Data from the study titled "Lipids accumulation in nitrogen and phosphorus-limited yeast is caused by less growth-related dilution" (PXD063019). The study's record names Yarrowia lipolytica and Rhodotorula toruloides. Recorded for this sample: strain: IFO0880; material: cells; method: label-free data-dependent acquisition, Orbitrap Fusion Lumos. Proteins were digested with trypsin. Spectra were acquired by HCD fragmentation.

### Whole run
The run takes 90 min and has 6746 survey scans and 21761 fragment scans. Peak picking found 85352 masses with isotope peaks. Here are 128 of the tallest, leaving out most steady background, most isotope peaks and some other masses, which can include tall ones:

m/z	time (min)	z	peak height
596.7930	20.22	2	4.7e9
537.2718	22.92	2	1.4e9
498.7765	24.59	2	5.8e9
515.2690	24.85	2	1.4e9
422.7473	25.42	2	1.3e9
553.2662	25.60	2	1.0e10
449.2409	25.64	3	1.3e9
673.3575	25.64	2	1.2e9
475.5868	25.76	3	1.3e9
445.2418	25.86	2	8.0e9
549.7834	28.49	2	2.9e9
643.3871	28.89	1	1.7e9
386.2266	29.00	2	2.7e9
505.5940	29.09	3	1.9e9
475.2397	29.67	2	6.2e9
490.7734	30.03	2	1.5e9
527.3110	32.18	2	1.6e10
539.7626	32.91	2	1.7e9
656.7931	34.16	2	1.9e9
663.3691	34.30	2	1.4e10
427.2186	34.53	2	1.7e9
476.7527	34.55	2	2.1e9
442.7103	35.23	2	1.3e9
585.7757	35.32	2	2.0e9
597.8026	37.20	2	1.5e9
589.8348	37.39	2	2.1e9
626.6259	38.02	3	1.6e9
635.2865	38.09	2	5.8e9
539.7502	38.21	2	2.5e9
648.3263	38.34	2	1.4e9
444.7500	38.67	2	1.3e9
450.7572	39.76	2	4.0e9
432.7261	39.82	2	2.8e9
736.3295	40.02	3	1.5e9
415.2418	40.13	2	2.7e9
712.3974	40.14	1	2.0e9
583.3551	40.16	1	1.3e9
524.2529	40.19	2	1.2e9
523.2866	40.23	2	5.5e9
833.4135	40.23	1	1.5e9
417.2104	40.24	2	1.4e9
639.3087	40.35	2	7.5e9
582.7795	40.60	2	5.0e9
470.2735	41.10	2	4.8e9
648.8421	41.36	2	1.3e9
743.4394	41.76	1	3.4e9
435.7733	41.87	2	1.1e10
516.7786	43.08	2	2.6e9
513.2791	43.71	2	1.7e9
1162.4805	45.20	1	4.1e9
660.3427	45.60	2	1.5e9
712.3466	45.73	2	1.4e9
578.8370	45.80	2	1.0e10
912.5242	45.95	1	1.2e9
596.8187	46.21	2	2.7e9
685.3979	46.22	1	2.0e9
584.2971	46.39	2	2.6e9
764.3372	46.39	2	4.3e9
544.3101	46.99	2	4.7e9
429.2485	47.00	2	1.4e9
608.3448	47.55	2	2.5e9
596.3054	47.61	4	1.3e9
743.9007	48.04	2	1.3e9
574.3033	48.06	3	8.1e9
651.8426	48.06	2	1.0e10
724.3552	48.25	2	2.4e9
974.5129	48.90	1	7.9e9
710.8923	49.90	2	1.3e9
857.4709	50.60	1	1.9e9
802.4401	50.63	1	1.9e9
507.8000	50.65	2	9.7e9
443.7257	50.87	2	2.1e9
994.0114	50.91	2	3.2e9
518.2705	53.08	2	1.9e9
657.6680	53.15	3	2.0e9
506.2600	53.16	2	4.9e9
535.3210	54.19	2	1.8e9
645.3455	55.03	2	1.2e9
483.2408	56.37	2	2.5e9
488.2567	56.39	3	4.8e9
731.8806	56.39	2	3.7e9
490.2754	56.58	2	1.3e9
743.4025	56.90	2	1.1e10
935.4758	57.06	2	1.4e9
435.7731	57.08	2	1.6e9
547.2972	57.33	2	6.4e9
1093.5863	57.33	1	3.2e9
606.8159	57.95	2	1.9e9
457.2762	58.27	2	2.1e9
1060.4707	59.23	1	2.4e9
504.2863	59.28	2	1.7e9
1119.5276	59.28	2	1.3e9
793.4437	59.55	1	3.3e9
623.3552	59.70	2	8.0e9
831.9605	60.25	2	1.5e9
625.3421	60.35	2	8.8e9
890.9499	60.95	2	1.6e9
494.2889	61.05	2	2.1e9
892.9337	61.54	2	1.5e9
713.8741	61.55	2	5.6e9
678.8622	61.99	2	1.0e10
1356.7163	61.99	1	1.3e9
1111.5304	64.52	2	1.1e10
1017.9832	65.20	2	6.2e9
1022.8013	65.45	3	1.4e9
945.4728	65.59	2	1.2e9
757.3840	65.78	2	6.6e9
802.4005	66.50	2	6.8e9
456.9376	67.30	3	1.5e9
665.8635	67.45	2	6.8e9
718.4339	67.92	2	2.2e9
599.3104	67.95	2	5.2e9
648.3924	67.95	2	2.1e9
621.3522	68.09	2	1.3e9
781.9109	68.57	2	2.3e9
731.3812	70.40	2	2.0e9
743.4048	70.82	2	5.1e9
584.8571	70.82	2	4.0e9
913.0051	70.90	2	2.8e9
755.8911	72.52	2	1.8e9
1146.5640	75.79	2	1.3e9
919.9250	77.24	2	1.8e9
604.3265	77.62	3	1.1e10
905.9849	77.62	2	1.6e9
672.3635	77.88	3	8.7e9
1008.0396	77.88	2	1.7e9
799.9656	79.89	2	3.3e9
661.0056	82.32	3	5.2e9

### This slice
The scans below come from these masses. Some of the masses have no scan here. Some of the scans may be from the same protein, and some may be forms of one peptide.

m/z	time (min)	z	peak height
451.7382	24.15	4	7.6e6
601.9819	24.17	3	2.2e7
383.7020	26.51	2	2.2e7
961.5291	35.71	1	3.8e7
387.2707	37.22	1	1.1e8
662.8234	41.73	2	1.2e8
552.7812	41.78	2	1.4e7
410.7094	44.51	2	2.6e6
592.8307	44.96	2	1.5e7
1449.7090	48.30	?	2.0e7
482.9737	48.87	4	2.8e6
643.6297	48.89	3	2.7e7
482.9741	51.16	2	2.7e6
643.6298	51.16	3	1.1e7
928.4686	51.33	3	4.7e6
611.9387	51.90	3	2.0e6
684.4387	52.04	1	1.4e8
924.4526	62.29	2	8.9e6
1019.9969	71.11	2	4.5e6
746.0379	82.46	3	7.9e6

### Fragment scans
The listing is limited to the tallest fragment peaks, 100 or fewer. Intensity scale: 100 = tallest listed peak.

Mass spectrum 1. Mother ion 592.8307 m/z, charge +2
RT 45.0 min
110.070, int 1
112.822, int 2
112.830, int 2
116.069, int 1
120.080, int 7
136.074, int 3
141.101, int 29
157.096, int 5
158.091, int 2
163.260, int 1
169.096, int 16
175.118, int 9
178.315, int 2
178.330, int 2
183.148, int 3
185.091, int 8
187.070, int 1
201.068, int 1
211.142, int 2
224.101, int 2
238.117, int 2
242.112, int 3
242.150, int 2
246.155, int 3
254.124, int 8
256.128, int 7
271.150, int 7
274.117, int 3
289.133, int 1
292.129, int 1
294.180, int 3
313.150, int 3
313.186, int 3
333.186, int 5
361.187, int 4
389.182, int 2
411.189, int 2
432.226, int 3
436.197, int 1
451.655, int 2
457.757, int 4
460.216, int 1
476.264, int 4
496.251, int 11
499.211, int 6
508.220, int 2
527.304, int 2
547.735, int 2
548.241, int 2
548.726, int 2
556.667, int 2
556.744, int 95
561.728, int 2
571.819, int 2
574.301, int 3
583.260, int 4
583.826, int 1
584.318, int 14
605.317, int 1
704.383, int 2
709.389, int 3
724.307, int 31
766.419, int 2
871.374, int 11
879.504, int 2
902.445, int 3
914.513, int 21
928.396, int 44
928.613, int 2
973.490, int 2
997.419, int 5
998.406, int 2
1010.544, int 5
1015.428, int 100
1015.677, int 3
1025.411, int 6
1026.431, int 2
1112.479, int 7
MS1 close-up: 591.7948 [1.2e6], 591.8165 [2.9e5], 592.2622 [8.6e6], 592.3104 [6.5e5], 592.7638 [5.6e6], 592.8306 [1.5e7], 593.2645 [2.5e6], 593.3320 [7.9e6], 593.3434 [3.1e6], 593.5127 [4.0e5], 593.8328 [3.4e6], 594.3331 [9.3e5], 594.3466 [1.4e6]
Fragment matches: 175.12: y1 | 476.26: y4 | 605.32: y5 | 704.38: y6 | 914.51: y8 | 457.76: y8(2+) | 271.15: b2 | 709.39: b6 | 766.42: b7 | 879.50: b8 | 1010.54: b9 | 158.09: y1-17 | 289.13: y2-17 | 527.30: y9-17(2+) | 254.12: b2-17 | 583.83: parent-18(2+) | 584.32: parent-17(2+)
Likeliest peptide: NRPLVEGLMR
Confidence in the match: very strong, 99%
Another precursor seems to contribute: APSGFC[+125.0477]YSAR, charge 2, m/z 592.26; its peaks: 169.10: b2 | 246.16: y2 | 256.13: b3 | 313.15: b4 | 333.19: y3 | 460.22: b5 | 496.25: y4 | 724.31: y5 | 871.37: y6 | 928.40: y7 | 1015.43: y8 | 1112.48: y9

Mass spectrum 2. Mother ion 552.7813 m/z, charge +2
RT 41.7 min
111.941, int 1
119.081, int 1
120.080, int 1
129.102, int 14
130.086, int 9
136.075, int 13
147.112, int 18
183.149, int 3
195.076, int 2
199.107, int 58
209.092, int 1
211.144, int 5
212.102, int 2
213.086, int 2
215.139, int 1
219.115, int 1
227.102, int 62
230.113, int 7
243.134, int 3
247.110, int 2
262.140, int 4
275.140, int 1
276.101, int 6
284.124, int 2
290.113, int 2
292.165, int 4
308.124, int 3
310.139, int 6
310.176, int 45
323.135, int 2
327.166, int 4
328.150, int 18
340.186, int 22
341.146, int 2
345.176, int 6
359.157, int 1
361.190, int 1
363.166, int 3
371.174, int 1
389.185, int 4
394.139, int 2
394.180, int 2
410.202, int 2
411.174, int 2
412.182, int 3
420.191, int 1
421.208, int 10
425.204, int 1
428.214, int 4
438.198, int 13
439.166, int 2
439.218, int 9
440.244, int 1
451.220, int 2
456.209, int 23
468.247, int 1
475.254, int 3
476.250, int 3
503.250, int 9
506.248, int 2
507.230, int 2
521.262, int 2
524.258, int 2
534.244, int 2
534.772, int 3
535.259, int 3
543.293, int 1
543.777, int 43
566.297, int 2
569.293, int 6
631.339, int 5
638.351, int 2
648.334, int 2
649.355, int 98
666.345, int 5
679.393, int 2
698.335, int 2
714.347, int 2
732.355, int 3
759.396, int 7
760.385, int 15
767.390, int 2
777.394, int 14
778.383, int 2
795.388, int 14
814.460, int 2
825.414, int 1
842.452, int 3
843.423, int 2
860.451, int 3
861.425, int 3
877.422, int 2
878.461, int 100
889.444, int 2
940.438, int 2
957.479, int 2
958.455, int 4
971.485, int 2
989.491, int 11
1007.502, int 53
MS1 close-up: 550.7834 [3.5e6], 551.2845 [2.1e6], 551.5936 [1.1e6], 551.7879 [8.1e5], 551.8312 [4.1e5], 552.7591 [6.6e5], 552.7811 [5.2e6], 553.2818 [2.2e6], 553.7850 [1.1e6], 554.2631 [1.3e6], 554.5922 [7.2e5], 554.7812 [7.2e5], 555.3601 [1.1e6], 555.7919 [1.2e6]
Fragment matches: 147.11: y1 | 310.18: y2 | 439.22: y3 | 649.36: y5 | 878.46: y7 | 1007.50: y8 | 227.10: b2 | 328.15: b3 | 456.21: b4 | 666.35: b6 | 795.39: b7 | 958.46: b8 | 129.10: y1-18 | 130.09: y1-17 | 292.17: y2-18 | 421.21: y3-18 | 631.34: y5-18 | 759.40: y6-18 | 760.39: y6-17 | 860.45: y7-18 | 989.49: y8-18 | 209.09: b2-18 | 310.14: b3-18 | 438.20: b4-18 | 648.33: b6-18 | 940.44: b8-18 | 199.11: a2 | 428.21: a4 | 638.35: a6 | 767.39: a7 | 543.78: parent-18(2+) | 183.15: int. PL-28 | 211.14: int. PL | 212.10: int. TQ-18 | 215.14: int. LE-28 | 230.11: int. TQ | 243.13: int. LE | 327.17: int. TQP | 340.19: int. PLE | 341.15: int. ETQ-18 | 359.16: int. ETQ | 468.25: int. QPLE | 503.25: int. PLEY | 136.08: immonium Y
Likeliest peptide: PETQPLEYK
Confidence in the match: very strong, 99%

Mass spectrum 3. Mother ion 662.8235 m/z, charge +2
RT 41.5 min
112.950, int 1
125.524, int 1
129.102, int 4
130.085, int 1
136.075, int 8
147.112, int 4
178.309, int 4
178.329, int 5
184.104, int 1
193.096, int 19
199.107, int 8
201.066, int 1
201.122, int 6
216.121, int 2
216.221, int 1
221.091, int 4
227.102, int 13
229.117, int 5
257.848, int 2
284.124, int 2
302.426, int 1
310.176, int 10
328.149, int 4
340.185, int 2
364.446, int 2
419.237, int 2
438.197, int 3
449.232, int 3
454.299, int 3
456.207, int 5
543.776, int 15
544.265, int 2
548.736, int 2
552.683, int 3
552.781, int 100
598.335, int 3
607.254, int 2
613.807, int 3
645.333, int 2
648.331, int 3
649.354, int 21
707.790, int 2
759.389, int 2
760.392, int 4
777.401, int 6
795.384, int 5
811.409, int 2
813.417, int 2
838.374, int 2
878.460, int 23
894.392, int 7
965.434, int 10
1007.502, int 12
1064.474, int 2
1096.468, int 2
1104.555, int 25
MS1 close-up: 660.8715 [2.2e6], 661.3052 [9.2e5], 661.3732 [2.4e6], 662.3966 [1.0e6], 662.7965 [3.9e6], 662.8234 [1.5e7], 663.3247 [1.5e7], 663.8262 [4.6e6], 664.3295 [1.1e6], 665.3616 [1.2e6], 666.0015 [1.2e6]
Relative to scan 2, the neutral mass is about 220.08 Da heavier. The peaks in common include scan 2's y1, y2, y5, y7 and y8.
Fragment matches: 147.11: y1 | 310.18: y2 | 649.35: y5 | 878.46: y7 | 1007.50: y8 | 1104.56: y9 | 552.78: y9(2+) | 221.09: b2 | 129.10: y1-18 | 130.09: y1-17 | 760.39: y6-17 | 543.78: y9-18(2+) | 544.27: y9-17(2+) | 193.10: a2 | 199.11: int. PE-28 | 227.10: int. PE | 328.15: int. PET | 340.19: int. PLE | 456.21: int. PETQ | 136.08: immonium Y
Likeliest peptide: GYPETQPLEYK
Confidence in the match: very strong, 99%

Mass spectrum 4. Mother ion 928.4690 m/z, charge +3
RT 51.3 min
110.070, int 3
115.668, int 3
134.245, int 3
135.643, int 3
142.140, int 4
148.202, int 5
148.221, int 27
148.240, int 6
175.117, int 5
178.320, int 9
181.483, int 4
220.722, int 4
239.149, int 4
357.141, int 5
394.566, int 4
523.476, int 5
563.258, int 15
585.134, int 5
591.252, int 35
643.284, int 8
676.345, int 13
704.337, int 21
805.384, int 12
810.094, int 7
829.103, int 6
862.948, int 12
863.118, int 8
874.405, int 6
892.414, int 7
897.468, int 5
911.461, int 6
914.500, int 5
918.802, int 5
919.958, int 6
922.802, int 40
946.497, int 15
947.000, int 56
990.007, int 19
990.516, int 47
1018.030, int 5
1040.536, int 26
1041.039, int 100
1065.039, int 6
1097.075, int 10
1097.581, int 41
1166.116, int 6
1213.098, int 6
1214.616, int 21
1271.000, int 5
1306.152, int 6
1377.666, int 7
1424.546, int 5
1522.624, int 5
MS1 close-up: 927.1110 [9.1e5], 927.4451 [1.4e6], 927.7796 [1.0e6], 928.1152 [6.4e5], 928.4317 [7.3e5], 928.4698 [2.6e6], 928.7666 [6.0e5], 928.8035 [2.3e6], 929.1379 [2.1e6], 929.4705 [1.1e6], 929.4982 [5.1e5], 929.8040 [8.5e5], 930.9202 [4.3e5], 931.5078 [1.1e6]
Fragment matches: 175.12: y1 | 911.46: y9 | 946.50: y19(2+) | 990.01: y20(2+) | 1040.54: y21(2+) | 1097.08: y22(2+) | 357.14: b4 | 591.25: b6 | 704.34: b7 | 805.38: b8 | 892.41: b9 | 874.41: b9-18 | 563.26: a6 | 676.35: a7 | 922.80: parent-17(3+) | 110.07: immonium H
Likeliest peptide: [-17.0265]-QSTGPHLTSPAPVGQFGARPASPAQGQR
Confidence in the match: strong, 90%

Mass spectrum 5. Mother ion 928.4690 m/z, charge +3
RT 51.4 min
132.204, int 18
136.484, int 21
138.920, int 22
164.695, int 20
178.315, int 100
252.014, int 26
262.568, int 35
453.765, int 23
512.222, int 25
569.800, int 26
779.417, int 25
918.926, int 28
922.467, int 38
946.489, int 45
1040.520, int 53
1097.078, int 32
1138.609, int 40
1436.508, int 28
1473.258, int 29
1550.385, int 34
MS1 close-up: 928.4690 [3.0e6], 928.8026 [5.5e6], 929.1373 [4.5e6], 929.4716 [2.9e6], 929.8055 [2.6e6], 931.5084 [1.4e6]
The same precursor as scan 4 and at about the same time. The peaks in common include scan 4's y19(2+), y21(2+) and y22(2+).
Fragment matches: 1138.61: y11 | 569.80: y11(2+) | 946.49: y19(2+) | 1040.52: y21(2+) | 1097.08: y22(2+) | 922.47: parent-18(3+)
Likeliest peptide: [-17.0265]-QSTGPHLTSPAPVGQFGARPASPAQGQR
Confidence in the match: weak, 60%

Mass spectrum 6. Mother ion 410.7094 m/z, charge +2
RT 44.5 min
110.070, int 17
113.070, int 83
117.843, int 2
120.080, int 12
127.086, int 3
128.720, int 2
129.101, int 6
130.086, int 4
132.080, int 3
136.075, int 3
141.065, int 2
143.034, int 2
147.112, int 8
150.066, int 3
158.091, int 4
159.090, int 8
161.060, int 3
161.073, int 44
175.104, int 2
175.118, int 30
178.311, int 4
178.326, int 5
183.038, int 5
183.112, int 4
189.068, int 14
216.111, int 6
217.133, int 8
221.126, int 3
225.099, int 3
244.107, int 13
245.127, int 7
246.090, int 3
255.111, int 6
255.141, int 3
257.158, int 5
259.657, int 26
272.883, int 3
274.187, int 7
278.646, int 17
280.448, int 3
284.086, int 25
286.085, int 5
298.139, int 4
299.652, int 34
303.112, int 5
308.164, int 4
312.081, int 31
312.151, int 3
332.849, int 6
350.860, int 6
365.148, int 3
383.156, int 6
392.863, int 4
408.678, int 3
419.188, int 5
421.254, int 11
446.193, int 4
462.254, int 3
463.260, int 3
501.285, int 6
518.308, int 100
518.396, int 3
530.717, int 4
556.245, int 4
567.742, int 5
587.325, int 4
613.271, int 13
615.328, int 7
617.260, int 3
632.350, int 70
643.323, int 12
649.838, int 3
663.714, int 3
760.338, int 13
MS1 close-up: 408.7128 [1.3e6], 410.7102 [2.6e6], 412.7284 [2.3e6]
Fragment matches: 175.12: y1 | 274.19: y2 | 421.25: y3 | 518.31: y4 | 259.66: y4(2+) | 632.35: y5 | 189.07: b2 | 303.11: b3 | 158.09: y1-17 | 257.16: y2-17 | 501.29: y4-17 | 615.33: y5-17 | 308.16: y5-17(2+) | 286.09: b3-17 | 161.07: a2 | 217.13: int. PF-28 | 245.13: int. PF | 246.09: int. MN | 120.08: immonium F
Likeliest peptide: GMNPFVR
Confidence in the match: very strong, 98%

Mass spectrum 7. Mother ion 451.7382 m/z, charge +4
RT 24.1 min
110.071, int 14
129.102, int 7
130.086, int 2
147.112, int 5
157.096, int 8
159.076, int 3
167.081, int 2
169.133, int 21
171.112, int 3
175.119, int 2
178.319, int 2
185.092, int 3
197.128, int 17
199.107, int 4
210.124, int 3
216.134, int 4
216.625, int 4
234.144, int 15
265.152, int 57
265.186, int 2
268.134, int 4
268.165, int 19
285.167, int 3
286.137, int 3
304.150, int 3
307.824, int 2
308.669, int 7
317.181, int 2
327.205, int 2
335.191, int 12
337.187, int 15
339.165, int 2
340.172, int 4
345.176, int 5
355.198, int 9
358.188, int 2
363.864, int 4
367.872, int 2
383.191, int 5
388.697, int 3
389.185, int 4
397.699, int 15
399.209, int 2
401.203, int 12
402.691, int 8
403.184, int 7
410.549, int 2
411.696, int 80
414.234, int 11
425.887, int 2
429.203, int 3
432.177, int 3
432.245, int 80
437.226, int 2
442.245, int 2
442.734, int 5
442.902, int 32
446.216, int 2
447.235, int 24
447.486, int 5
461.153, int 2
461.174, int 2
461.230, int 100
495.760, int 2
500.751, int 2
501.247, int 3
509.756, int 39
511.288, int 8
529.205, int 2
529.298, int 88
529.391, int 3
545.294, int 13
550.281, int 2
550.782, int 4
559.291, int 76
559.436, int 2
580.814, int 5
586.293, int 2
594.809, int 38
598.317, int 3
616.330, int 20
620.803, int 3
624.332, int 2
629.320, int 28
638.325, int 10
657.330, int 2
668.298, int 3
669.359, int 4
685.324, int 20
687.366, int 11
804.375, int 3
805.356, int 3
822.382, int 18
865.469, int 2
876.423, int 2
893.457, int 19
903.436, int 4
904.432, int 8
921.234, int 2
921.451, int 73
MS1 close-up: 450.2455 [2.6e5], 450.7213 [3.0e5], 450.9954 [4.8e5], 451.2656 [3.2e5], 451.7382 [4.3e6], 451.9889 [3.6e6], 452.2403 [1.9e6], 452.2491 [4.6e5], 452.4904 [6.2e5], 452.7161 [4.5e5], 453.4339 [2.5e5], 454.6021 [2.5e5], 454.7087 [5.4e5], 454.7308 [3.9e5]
Fragment matches: 147.11: y1 | 234.14: y2 | 335.19: y3 | 432.25: y4 | 216.63: y4(2+) | 529.30: y5 | 265.15: y5(2+) | 616.33: y6 | 308.67: y6(2+) | 687.37: y7 | 442.25: y9(2+) | 285.17: b2 | 685.32: b6 | 822.38: b7 | 411.70: b7(2+) | 921.45: b8 | 461.23: b8(2+) | 307.82: b8(3+) | 509.76: b9(2+) | 340.17: b9(3+) | 559.29: b10(2+) | 594.81: b11(2+) | 638.33: b12(2+) | 425.89: b12(3+) | 129.10: y1-18 | 130.09: y1-17 | 216.13: y2-18 | 317.18: y3-18 | 414.23: y4-18 | 511.29: y5-18 | 598.32: y6-18 | 669.36: y7-18 | 865.47: y9-18 | 668.30: b6-17 | 804.38: b7-18 | 805.36: b7-17 | 402.69: b7-18(2+) | 403.18: b7-17(2+) | 903.44: b8-18 | 904.43: b8-17 | 500.75: b9-18(2+) | 501.25: b9-17(2+) | 550.28: b10-18(2+) | 550.78: b10-17(2+) | 586.29: b11-17(2+) | 629.32: b12-18(2+) | 657.33: a6 | 893.46: a8 | 447.24: parent-18(4+) | 447.49: parent-17(4+) | 157.10: int. PS-28 | 159.08: int. AS | 167.08: int. PS-18 | 169.13: int. VP-28 | 171.11: int. VA | 185.09: int. PS | 197.13: int. VP | 199.11: int. PT | 268.17: int. PVA | 286.14: int. PTS | 355.20: int. PVAS | 383.19: int. SPPT | 110.07: immonium H
Likeliest peptide: QRPSSEHVPVASPPTSK
Confidence in the match: very strong, 99%

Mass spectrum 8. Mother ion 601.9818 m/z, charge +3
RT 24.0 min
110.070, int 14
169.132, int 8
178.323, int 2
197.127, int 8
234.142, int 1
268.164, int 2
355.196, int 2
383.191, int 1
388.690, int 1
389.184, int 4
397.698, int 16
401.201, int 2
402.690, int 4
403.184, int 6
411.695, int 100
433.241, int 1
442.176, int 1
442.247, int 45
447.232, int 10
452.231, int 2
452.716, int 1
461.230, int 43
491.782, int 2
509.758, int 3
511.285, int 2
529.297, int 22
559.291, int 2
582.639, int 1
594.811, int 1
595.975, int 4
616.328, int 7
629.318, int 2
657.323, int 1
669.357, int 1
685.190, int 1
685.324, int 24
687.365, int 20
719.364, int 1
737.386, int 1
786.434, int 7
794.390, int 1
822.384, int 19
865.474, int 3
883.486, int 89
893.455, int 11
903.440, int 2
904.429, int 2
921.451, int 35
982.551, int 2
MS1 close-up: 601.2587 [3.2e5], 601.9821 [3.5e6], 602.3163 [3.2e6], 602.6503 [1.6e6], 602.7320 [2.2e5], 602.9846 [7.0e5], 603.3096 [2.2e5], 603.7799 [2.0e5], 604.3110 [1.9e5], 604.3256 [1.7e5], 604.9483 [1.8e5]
Same neutral mass as scan 7, at another charge and at about the same time. Recurring here: that scan's b9(2+), b10(2+), b11(2+), y2, y5, y6, y7 and y9(2+).
Fragment matches: 234.14: y2 | 529.30: y5 | 616.33: y6 | 687.37: y7 | 786.43: y8 | 883.49: y9 | 442.25: y9(2+) | 982.55: y10 | 491.78: y10(2+) | 685.32: b6 | 822.38: b7 | 411.70: b7(2+) | 921.45: b8 | 461.23: b8(2+) | 509.76: b9(2+) | 559.29: b10(2+) | 594.81: b11(2+) | 511.29: y5-18 | 669.36: y7-18 | 865.47: y9-18 | 433.24: y9-18(2+) | 402.69: b7-18(2+) | 403.18: b7-17(2+) | 903.44: b8-18 | 904.43: b8-17 | 452.72: b8-17(2+) | 629.32: b12-18(2+) | 794.39: a7 | 893.46: a8 | 595.98: parent-18(3+) | 169.13: int. VP-28 | 197.13: int. VP | 268.16: int. PVA | 355.20: int. PVAS | 383.19: int. SPPT | 110.07: immonium H
Likeliest peptide: QRPSSEHVPVASPPTSK
Confidence in the match: very strong, 99%

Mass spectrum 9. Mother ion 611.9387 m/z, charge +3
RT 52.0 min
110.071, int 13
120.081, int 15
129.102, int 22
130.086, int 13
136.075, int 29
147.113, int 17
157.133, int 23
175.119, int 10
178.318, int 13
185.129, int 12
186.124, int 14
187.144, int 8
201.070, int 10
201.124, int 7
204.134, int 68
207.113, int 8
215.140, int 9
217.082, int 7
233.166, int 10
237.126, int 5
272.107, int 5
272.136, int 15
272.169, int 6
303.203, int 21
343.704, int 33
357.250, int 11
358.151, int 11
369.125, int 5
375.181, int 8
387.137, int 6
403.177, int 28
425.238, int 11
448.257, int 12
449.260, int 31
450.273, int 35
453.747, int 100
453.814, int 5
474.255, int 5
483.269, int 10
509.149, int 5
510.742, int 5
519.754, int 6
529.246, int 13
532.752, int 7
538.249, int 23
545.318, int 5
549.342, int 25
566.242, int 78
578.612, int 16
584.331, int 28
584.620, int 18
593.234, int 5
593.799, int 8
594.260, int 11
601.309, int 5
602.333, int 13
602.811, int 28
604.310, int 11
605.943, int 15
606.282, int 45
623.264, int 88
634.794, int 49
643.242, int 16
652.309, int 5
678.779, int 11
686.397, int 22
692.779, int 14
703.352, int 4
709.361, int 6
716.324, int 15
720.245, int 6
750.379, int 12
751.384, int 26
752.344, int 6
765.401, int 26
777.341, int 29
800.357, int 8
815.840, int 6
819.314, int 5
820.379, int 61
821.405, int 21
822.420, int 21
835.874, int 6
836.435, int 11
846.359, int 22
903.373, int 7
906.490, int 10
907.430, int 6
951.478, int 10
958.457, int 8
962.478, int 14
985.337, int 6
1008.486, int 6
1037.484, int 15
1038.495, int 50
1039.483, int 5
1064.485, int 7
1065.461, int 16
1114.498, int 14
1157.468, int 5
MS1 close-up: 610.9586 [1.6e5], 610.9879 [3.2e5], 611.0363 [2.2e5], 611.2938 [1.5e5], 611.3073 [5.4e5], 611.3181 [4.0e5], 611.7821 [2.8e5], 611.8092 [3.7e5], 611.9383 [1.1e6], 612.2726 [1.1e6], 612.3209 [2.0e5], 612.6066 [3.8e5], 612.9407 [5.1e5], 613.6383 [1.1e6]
Fragment matches: 147.11: y1 | 204.13: y2 | 303.20: y3 | 450.27: y4 | 549.34: y5 | 686.40: y6 | 343.70: y6(2+) | 425.24: y7(2+) | 906.49: y8 | 453.75: y8(2+) | 529.25: y9(2+) | 1114.50: y10 | 606.28: y11(2+) | 634.79: y12(2+) | 716.32: y13(2+) | 272.14: b2 | 403.18: b3 | 566.24: b4 | 623.26: b5 | 777.34: b7 | 643.24: b11(2+) | 692.78: b12(2+) | 815.84: b14(2+) | 129.10: y1-18 | 130.09: y1-17 | 186.12: y2-18 | 375.18: a3 | 538.25: a4 | 605.94: parent-18(3+) | 358.15: int. GYH | 509.15: int. C[+47.9847]GYH | 110.07: immonium H | 120.08: immonium F | 136.08: immonium Y
Likeliest peptide: RDMYGPGC[+47.9847]GYHVFVGK
Confidence in the match: strong, 90%

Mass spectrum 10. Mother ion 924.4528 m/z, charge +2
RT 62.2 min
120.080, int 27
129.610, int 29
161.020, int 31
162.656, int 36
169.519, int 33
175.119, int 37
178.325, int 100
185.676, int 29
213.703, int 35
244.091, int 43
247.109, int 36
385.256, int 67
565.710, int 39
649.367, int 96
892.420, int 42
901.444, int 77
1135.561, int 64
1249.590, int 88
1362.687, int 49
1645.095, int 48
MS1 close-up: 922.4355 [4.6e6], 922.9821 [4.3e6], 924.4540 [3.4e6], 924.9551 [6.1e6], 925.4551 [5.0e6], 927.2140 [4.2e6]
Fragment matches: 175.12: y1 | 385.26: y3 | 649.37: y5 | 1135.56: y9 | 1362.69: y11
Likeliest peptide: IEQDLNDEEIYTPLR
Confidence in the match: strong, 90%

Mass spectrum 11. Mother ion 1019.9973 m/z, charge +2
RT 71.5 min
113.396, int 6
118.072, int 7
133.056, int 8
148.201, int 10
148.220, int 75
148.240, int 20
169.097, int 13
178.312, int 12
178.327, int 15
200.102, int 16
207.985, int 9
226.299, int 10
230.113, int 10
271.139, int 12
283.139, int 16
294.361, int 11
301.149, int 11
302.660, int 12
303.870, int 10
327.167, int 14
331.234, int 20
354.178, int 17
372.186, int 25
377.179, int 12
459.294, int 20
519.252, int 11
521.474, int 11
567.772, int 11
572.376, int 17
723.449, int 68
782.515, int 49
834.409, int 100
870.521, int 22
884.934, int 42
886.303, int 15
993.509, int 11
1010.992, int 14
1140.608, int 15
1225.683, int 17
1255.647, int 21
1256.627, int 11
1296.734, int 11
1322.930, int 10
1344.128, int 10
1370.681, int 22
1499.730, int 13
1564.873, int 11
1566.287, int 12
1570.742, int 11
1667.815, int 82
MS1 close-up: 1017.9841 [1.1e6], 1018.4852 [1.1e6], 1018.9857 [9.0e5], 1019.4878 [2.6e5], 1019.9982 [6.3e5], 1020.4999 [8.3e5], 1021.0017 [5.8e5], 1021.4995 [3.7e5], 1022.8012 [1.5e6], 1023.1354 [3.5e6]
Fragment matches: 331.23: y3 | 459.29: y4 | 572.38: y5 | 782.52: y7 | 1140.61: y10 | 1255.65: y11 | 1370.68: y12 | 1499.73: y13 | 1570.74: y14 | 1667.82: y15 | 834.41: y15(2+) | 884.93: y16(2+) | 200.10: b3 | 271.14: b4 | 372.19: b5 | 354.18: b5-18 | 1010.99: parent-18(2+) | 169.10: int. PA | 230.11: int. GAT | 301.15: int. AGAT | 327.17: int. GATP
Likeliest peptide: AAGATPAEDDENDPLLQALK
Confidence in the match: very strong, 99%

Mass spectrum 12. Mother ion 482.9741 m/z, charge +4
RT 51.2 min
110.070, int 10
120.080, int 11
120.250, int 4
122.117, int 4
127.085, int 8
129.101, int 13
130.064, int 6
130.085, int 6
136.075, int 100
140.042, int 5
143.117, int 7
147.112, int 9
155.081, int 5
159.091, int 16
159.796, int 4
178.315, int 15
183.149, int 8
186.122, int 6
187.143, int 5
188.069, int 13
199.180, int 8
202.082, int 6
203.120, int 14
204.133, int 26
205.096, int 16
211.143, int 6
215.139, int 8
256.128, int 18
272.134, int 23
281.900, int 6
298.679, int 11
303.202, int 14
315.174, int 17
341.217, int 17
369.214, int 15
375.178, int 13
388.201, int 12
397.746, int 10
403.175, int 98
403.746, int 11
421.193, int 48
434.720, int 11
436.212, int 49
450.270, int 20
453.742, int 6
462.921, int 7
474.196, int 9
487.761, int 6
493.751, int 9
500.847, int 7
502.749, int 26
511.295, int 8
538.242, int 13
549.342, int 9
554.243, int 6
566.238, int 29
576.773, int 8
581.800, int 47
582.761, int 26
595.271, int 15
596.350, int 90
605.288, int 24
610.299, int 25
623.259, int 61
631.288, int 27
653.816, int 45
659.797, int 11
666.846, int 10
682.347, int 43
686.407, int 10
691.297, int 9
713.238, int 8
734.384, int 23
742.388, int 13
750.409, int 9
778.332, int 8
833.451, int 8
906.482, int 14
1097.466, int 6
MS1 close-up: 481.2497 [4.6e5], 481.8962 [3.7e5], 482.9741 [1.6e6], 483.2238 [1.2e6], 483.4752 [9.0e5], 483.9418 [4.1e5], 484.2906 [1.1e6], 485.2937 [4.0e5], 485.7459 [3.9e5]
Fragment matches: 147.11: y1 | 204.13: y2 | 303.20: y3 | 450.27: y4 | 549.34: y5 | 906.48: y8 | 453.74: y8(2+) | 272.13: b2 | 403.18: b3 | 566.24: b4 | 623.26: b5 | 129.10: y1-18 | 130.09: y1-17 | 186.12: y2-18 | 375.18: a3 | 538.24: a4 | 110.07: immonium H | 120.08: immonium F | 136.08: immonium Y
Likeliest peptide: RDMYGP[+15.9949]GC[+125.0477]GYHVFVGK as its M+2 isotope
Confidence in the match: strong, 90%

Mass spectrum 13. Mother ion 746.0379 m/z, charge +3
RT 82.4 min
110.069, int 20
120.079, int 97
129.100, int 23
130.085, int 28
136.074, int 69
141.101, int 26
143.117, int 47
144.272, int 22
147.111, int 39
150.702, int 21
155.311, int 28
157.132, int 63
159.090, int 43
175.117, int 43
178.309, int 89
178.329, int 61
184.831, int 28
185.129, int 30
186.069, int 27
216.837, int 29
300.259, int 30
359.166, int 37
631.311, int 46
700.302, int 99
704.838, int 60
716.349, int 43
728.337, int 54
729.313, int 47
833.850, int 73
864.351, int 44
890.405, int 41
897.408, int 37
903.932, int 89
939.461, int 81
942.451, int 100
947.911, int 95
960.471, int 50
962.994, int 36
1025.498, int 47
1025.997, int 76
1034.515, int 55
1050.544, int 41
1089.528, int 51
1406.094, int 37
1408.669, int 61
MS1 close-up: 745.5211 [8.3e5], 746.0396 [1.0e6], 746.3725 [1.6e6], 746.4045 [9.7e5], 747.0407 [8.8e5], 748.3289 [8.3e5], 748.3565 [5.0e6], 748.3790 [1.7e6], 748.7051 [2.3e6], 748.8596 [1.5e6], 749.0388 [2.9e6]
Fragment matches: -
Likeliest peptide: unidentified

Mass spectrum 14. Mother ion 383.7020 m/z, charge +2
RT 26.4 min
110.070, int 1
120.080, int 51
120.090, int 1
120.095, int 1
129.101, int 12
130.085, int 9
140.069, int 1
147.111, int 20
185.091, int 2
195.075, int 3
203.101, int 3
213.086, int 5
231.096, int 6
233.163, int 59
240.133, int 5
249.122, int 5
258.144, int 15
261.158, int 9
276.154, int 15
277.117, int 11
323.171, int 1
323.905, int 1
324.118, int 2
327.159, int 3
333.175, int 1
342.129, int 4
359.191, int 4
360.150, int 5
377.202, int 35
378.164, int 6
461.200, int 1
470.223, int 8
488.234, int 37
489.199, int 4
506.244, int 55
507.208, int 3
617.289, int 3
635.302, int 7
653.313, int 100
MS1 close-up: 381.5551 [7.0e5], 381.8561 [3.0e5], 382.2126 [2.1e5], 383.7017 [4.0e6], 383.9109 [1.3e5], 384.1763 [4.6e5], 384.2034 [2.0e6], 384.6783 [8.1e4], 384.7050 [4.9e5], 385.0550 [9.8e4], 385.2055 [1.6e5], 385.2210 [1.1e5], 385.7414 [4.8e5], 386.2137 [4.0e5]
Fragment matches: -
Likeliest peptide: unassigned

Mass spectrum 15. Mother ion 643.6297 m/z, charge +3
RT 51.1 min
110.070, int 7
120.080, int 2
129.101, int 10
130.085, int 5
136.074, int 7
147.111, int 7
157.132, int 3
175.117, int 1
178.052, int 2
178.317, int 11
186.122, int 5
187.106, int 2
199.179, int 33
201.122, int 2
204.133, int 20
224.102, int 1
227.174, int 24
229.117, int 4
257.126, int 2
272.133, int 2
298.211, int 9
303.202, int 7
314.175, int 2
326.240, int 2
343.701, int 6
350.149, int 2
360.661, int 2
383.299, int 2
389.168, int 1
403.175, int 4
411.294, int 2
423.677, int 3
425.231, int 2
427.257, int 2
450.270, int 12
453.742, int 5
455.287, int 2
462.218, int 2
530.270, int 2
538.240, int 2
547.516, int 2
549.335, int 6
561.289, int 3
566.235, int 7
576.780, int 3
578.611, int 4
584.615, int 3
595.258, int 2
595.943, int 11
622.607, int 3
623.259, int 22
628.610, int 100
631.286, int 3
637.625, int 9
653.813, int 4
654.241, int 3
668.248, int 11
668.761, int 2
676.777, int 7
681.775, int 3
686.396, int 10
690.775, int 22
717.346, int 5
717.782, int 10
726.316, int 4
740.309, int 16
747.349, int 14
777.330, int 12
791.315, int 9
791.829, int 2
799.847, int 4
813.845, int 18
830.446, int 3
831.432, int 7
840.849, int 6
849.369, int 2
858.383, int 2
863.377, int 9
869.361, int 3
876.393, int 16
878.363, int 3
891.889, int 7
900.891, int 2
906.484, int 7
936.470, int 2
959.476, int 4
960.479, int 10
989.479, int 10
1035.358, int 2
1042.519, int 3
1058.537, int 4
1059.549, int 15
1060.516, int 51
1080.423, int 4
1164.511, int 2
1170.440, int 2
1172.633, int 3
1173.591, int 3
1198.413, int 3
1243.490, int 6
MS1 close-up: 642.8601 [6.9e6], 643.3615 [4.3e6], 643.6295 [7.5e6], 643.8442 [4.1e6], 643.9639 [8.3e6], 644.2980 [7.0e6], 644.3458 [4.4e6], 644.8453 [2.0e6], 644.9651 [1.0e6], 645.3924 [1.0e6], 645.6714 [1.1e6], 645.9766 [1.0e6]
Fragment matches: 147.11: y1 | 204.13: y2 | 303.20: y3 | 450.27: y4 | 549.34: y5 | 686.40: y6 | 343.70: y6(2+) | 425.23: y7(2+) | 906.48: y8 | 453.74: y8(2+) | 272.13: b2 | 403.18: b3 | 566.24: b4 | 623.26: b5 | 129.10: y1-18 | 130.09: y1-17 | 186.12: y2-18 | 187.11: y2-17 | 538.24: a4 | 595.26: a5 | 110.07: immonium H | 120.08: immonium F | 136.07: immonium Y
Likeliest peptide: RDMYGP[+15.9949]GC[+125.0477]GYHVFVGK as its M+2 isotope
Confidence in the match: strong, 95%

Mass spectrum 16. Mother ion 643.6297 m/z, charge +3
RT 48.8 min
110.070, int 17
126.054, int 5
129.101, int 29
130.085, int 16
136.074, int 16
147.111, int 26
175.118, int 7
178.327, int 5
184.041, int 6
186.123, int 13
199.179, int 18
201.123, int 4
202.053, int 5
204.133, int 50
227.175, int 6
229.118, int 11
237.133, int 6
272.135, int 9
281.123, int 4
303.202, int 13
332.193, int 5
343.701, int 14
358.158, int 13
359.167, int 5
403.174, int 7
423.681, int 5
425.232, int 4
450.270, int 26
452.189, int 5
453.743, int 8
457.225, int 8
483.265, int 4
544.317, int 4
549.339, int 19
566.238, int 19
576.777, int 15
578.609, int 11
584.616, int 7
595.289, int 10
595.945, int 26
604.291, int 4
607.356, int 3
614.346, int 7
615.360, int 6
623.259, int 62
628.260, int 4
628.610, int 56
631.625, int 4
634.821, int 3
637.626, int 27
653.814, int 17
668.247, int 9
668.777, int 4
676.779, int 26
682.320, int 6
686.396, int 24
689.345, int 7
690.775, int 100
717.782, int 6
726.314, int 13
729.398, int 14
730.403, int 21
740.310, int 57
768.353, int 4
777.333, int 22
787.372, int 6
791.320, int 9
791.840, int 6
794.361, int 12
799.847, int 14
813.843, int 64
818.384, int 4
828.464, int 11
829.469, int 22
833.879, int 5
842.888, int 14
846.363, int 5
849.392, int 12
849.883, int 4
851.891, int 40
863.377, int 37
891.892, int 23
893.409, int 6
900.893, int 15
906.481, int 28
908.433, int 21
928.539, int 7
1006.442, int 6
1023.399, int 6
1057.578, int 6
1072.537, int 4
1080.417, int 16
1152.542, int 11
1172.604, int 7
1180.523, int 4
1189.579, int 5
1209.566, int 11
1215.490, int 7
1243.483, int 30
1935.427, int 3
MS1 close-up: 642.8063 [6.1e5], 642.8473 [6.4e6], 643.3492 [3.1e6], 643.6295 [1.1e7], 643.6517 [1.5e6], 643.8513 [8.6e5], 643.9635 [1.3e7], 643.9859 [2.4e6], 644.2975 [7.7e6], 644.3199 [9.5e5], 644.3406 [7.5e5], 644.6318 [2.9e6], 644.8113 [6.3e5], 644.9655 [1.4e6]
Fragment matches: 147.11: y1 | 204.13: y2 | 303.20: y3 | 450.27: y4 | 549.34: y5 | 686.40: y6 | 343.70: y6(2+) | 425.23: y7(2+) | 906.48: y8 | 453.74: y8(2+) | 272.14: b2 | 403.17: b3 | 566.24: b4 | 623.26: b5 | 129.10: y1-18 | 130.09: y1-17 | 186.12: y2-18 | 110.07: immonium H | 136.07: immonium Y
Likeliest peptide: RDMYGP[+15.9949]GC[+125.0477]GYHVFVGK as its M+2 isotope
Confidence in the match: very strong, 99%

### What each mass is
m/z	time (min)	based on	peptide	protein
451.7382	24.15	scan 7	QRPSSEHVPVASPPTSK	Cell division control protein (A0A2T0AJP0)
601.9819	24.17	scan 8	QRPSSEHVPVASPPTSK	Cell division control protein (A0A2T0AJP0)
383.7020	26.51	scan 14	unassigned	-
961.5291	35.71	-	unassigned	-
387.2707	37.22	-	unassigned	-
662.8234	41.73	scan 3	GYPETQPLEYK	FGENESH: predicted gene_11.27 protein (A0A0K3CMG8)
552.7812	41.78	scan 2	PETQPLEYK	FGENESH: predicted gene_11.27 protein (A0A0K3CMG8)
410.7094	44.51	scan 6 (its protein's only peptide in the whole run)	GMNPFVR	BY PROTMAP: gi|647401354|emb|CDR47528.1| RHTO0S14e04896g1_1 [Rhodosporidium toruloides] (A0A0K3C7H8) (rests on one peptide)
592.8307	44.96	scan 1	NRPLVEGLMR	FGENESH: predicted gene_11.27 protein (A0A0K3CMG8)
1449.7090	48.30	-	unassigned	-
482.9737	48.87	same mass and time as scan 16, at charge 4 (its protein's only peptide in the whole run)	RDMYGP[+15.9949]GC[+125.0477]GYHVFVGK as its M+2 isotope	Cytochrome b5 heme-binding domain-containing protein (A0A0K3CRC4) (rests on one peptide)
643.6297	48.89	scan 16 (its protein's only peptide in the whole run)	RDMYGP[+15.9949]GC[+125.0477]GYHVFVGK as its M+2 isotope	Cytochrome b5 heme-binding domain-containing protein (A0A0K3CRC4) (rests on one peptide)
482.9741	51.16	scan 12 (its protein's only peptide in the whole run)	RDMYGP[+15.9949]GC[+125.0477]GYHVFVGK as its M+2 isotope	Cytochrome b5 heme-binding domain-containing protein (A0A0K3CRC4) (rests on one peptide)
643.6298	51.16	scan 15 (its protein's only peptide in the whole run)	RDMYGP[+15.9949]GC[+125.0477]GYHVFVGK as its M+2 isotope	Cytochrome b5 heme-binding domain-containing protein (A0A0K3CRC4) (rests on one peptide)
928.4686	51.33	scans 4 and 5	[-17.0265]-QSTGPHLTSPAPVGQFGARPASPAQGQR	Cell division control protein (A0A2T0AJP0)
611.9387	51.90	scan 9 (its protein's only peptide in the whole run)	RDMYGPGC[+47.9847]GYHVFVGK	Cytochrome b5 heme-binding domain-containing protein (A0A0K3CRC4) (rests on one peptide)
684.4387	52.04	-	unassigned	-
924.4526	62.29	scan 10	IEQDLNDEEIYTPLR	FGENESH: predicted gene_11.27 protein (A0A0K3CMG8)
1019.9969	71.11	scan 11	AAGATPAEDDENDPLLQALK	Cell division control protein (A0A2T0AJP0)
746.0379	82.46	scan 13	unassigned	-

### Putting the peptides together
- Scans 1, 2, 3 and 10: 4 peptides of FGENESH: predicted gene_11.27 protein (FGENESH: predicted gene_11.27, A0A0K3CMG8). These scans cover residues 42-66 and 337-347 of its 383 residues.
- Scans 4, 7, 8 and 11: 3 peptides of Cell division control protein (AAT19DRAFT_9270, A0A2T0AJP0). These scans cover residues 457-473, 526-545 and 644-671 of its 1002 residues. Scan 5 may belong here too.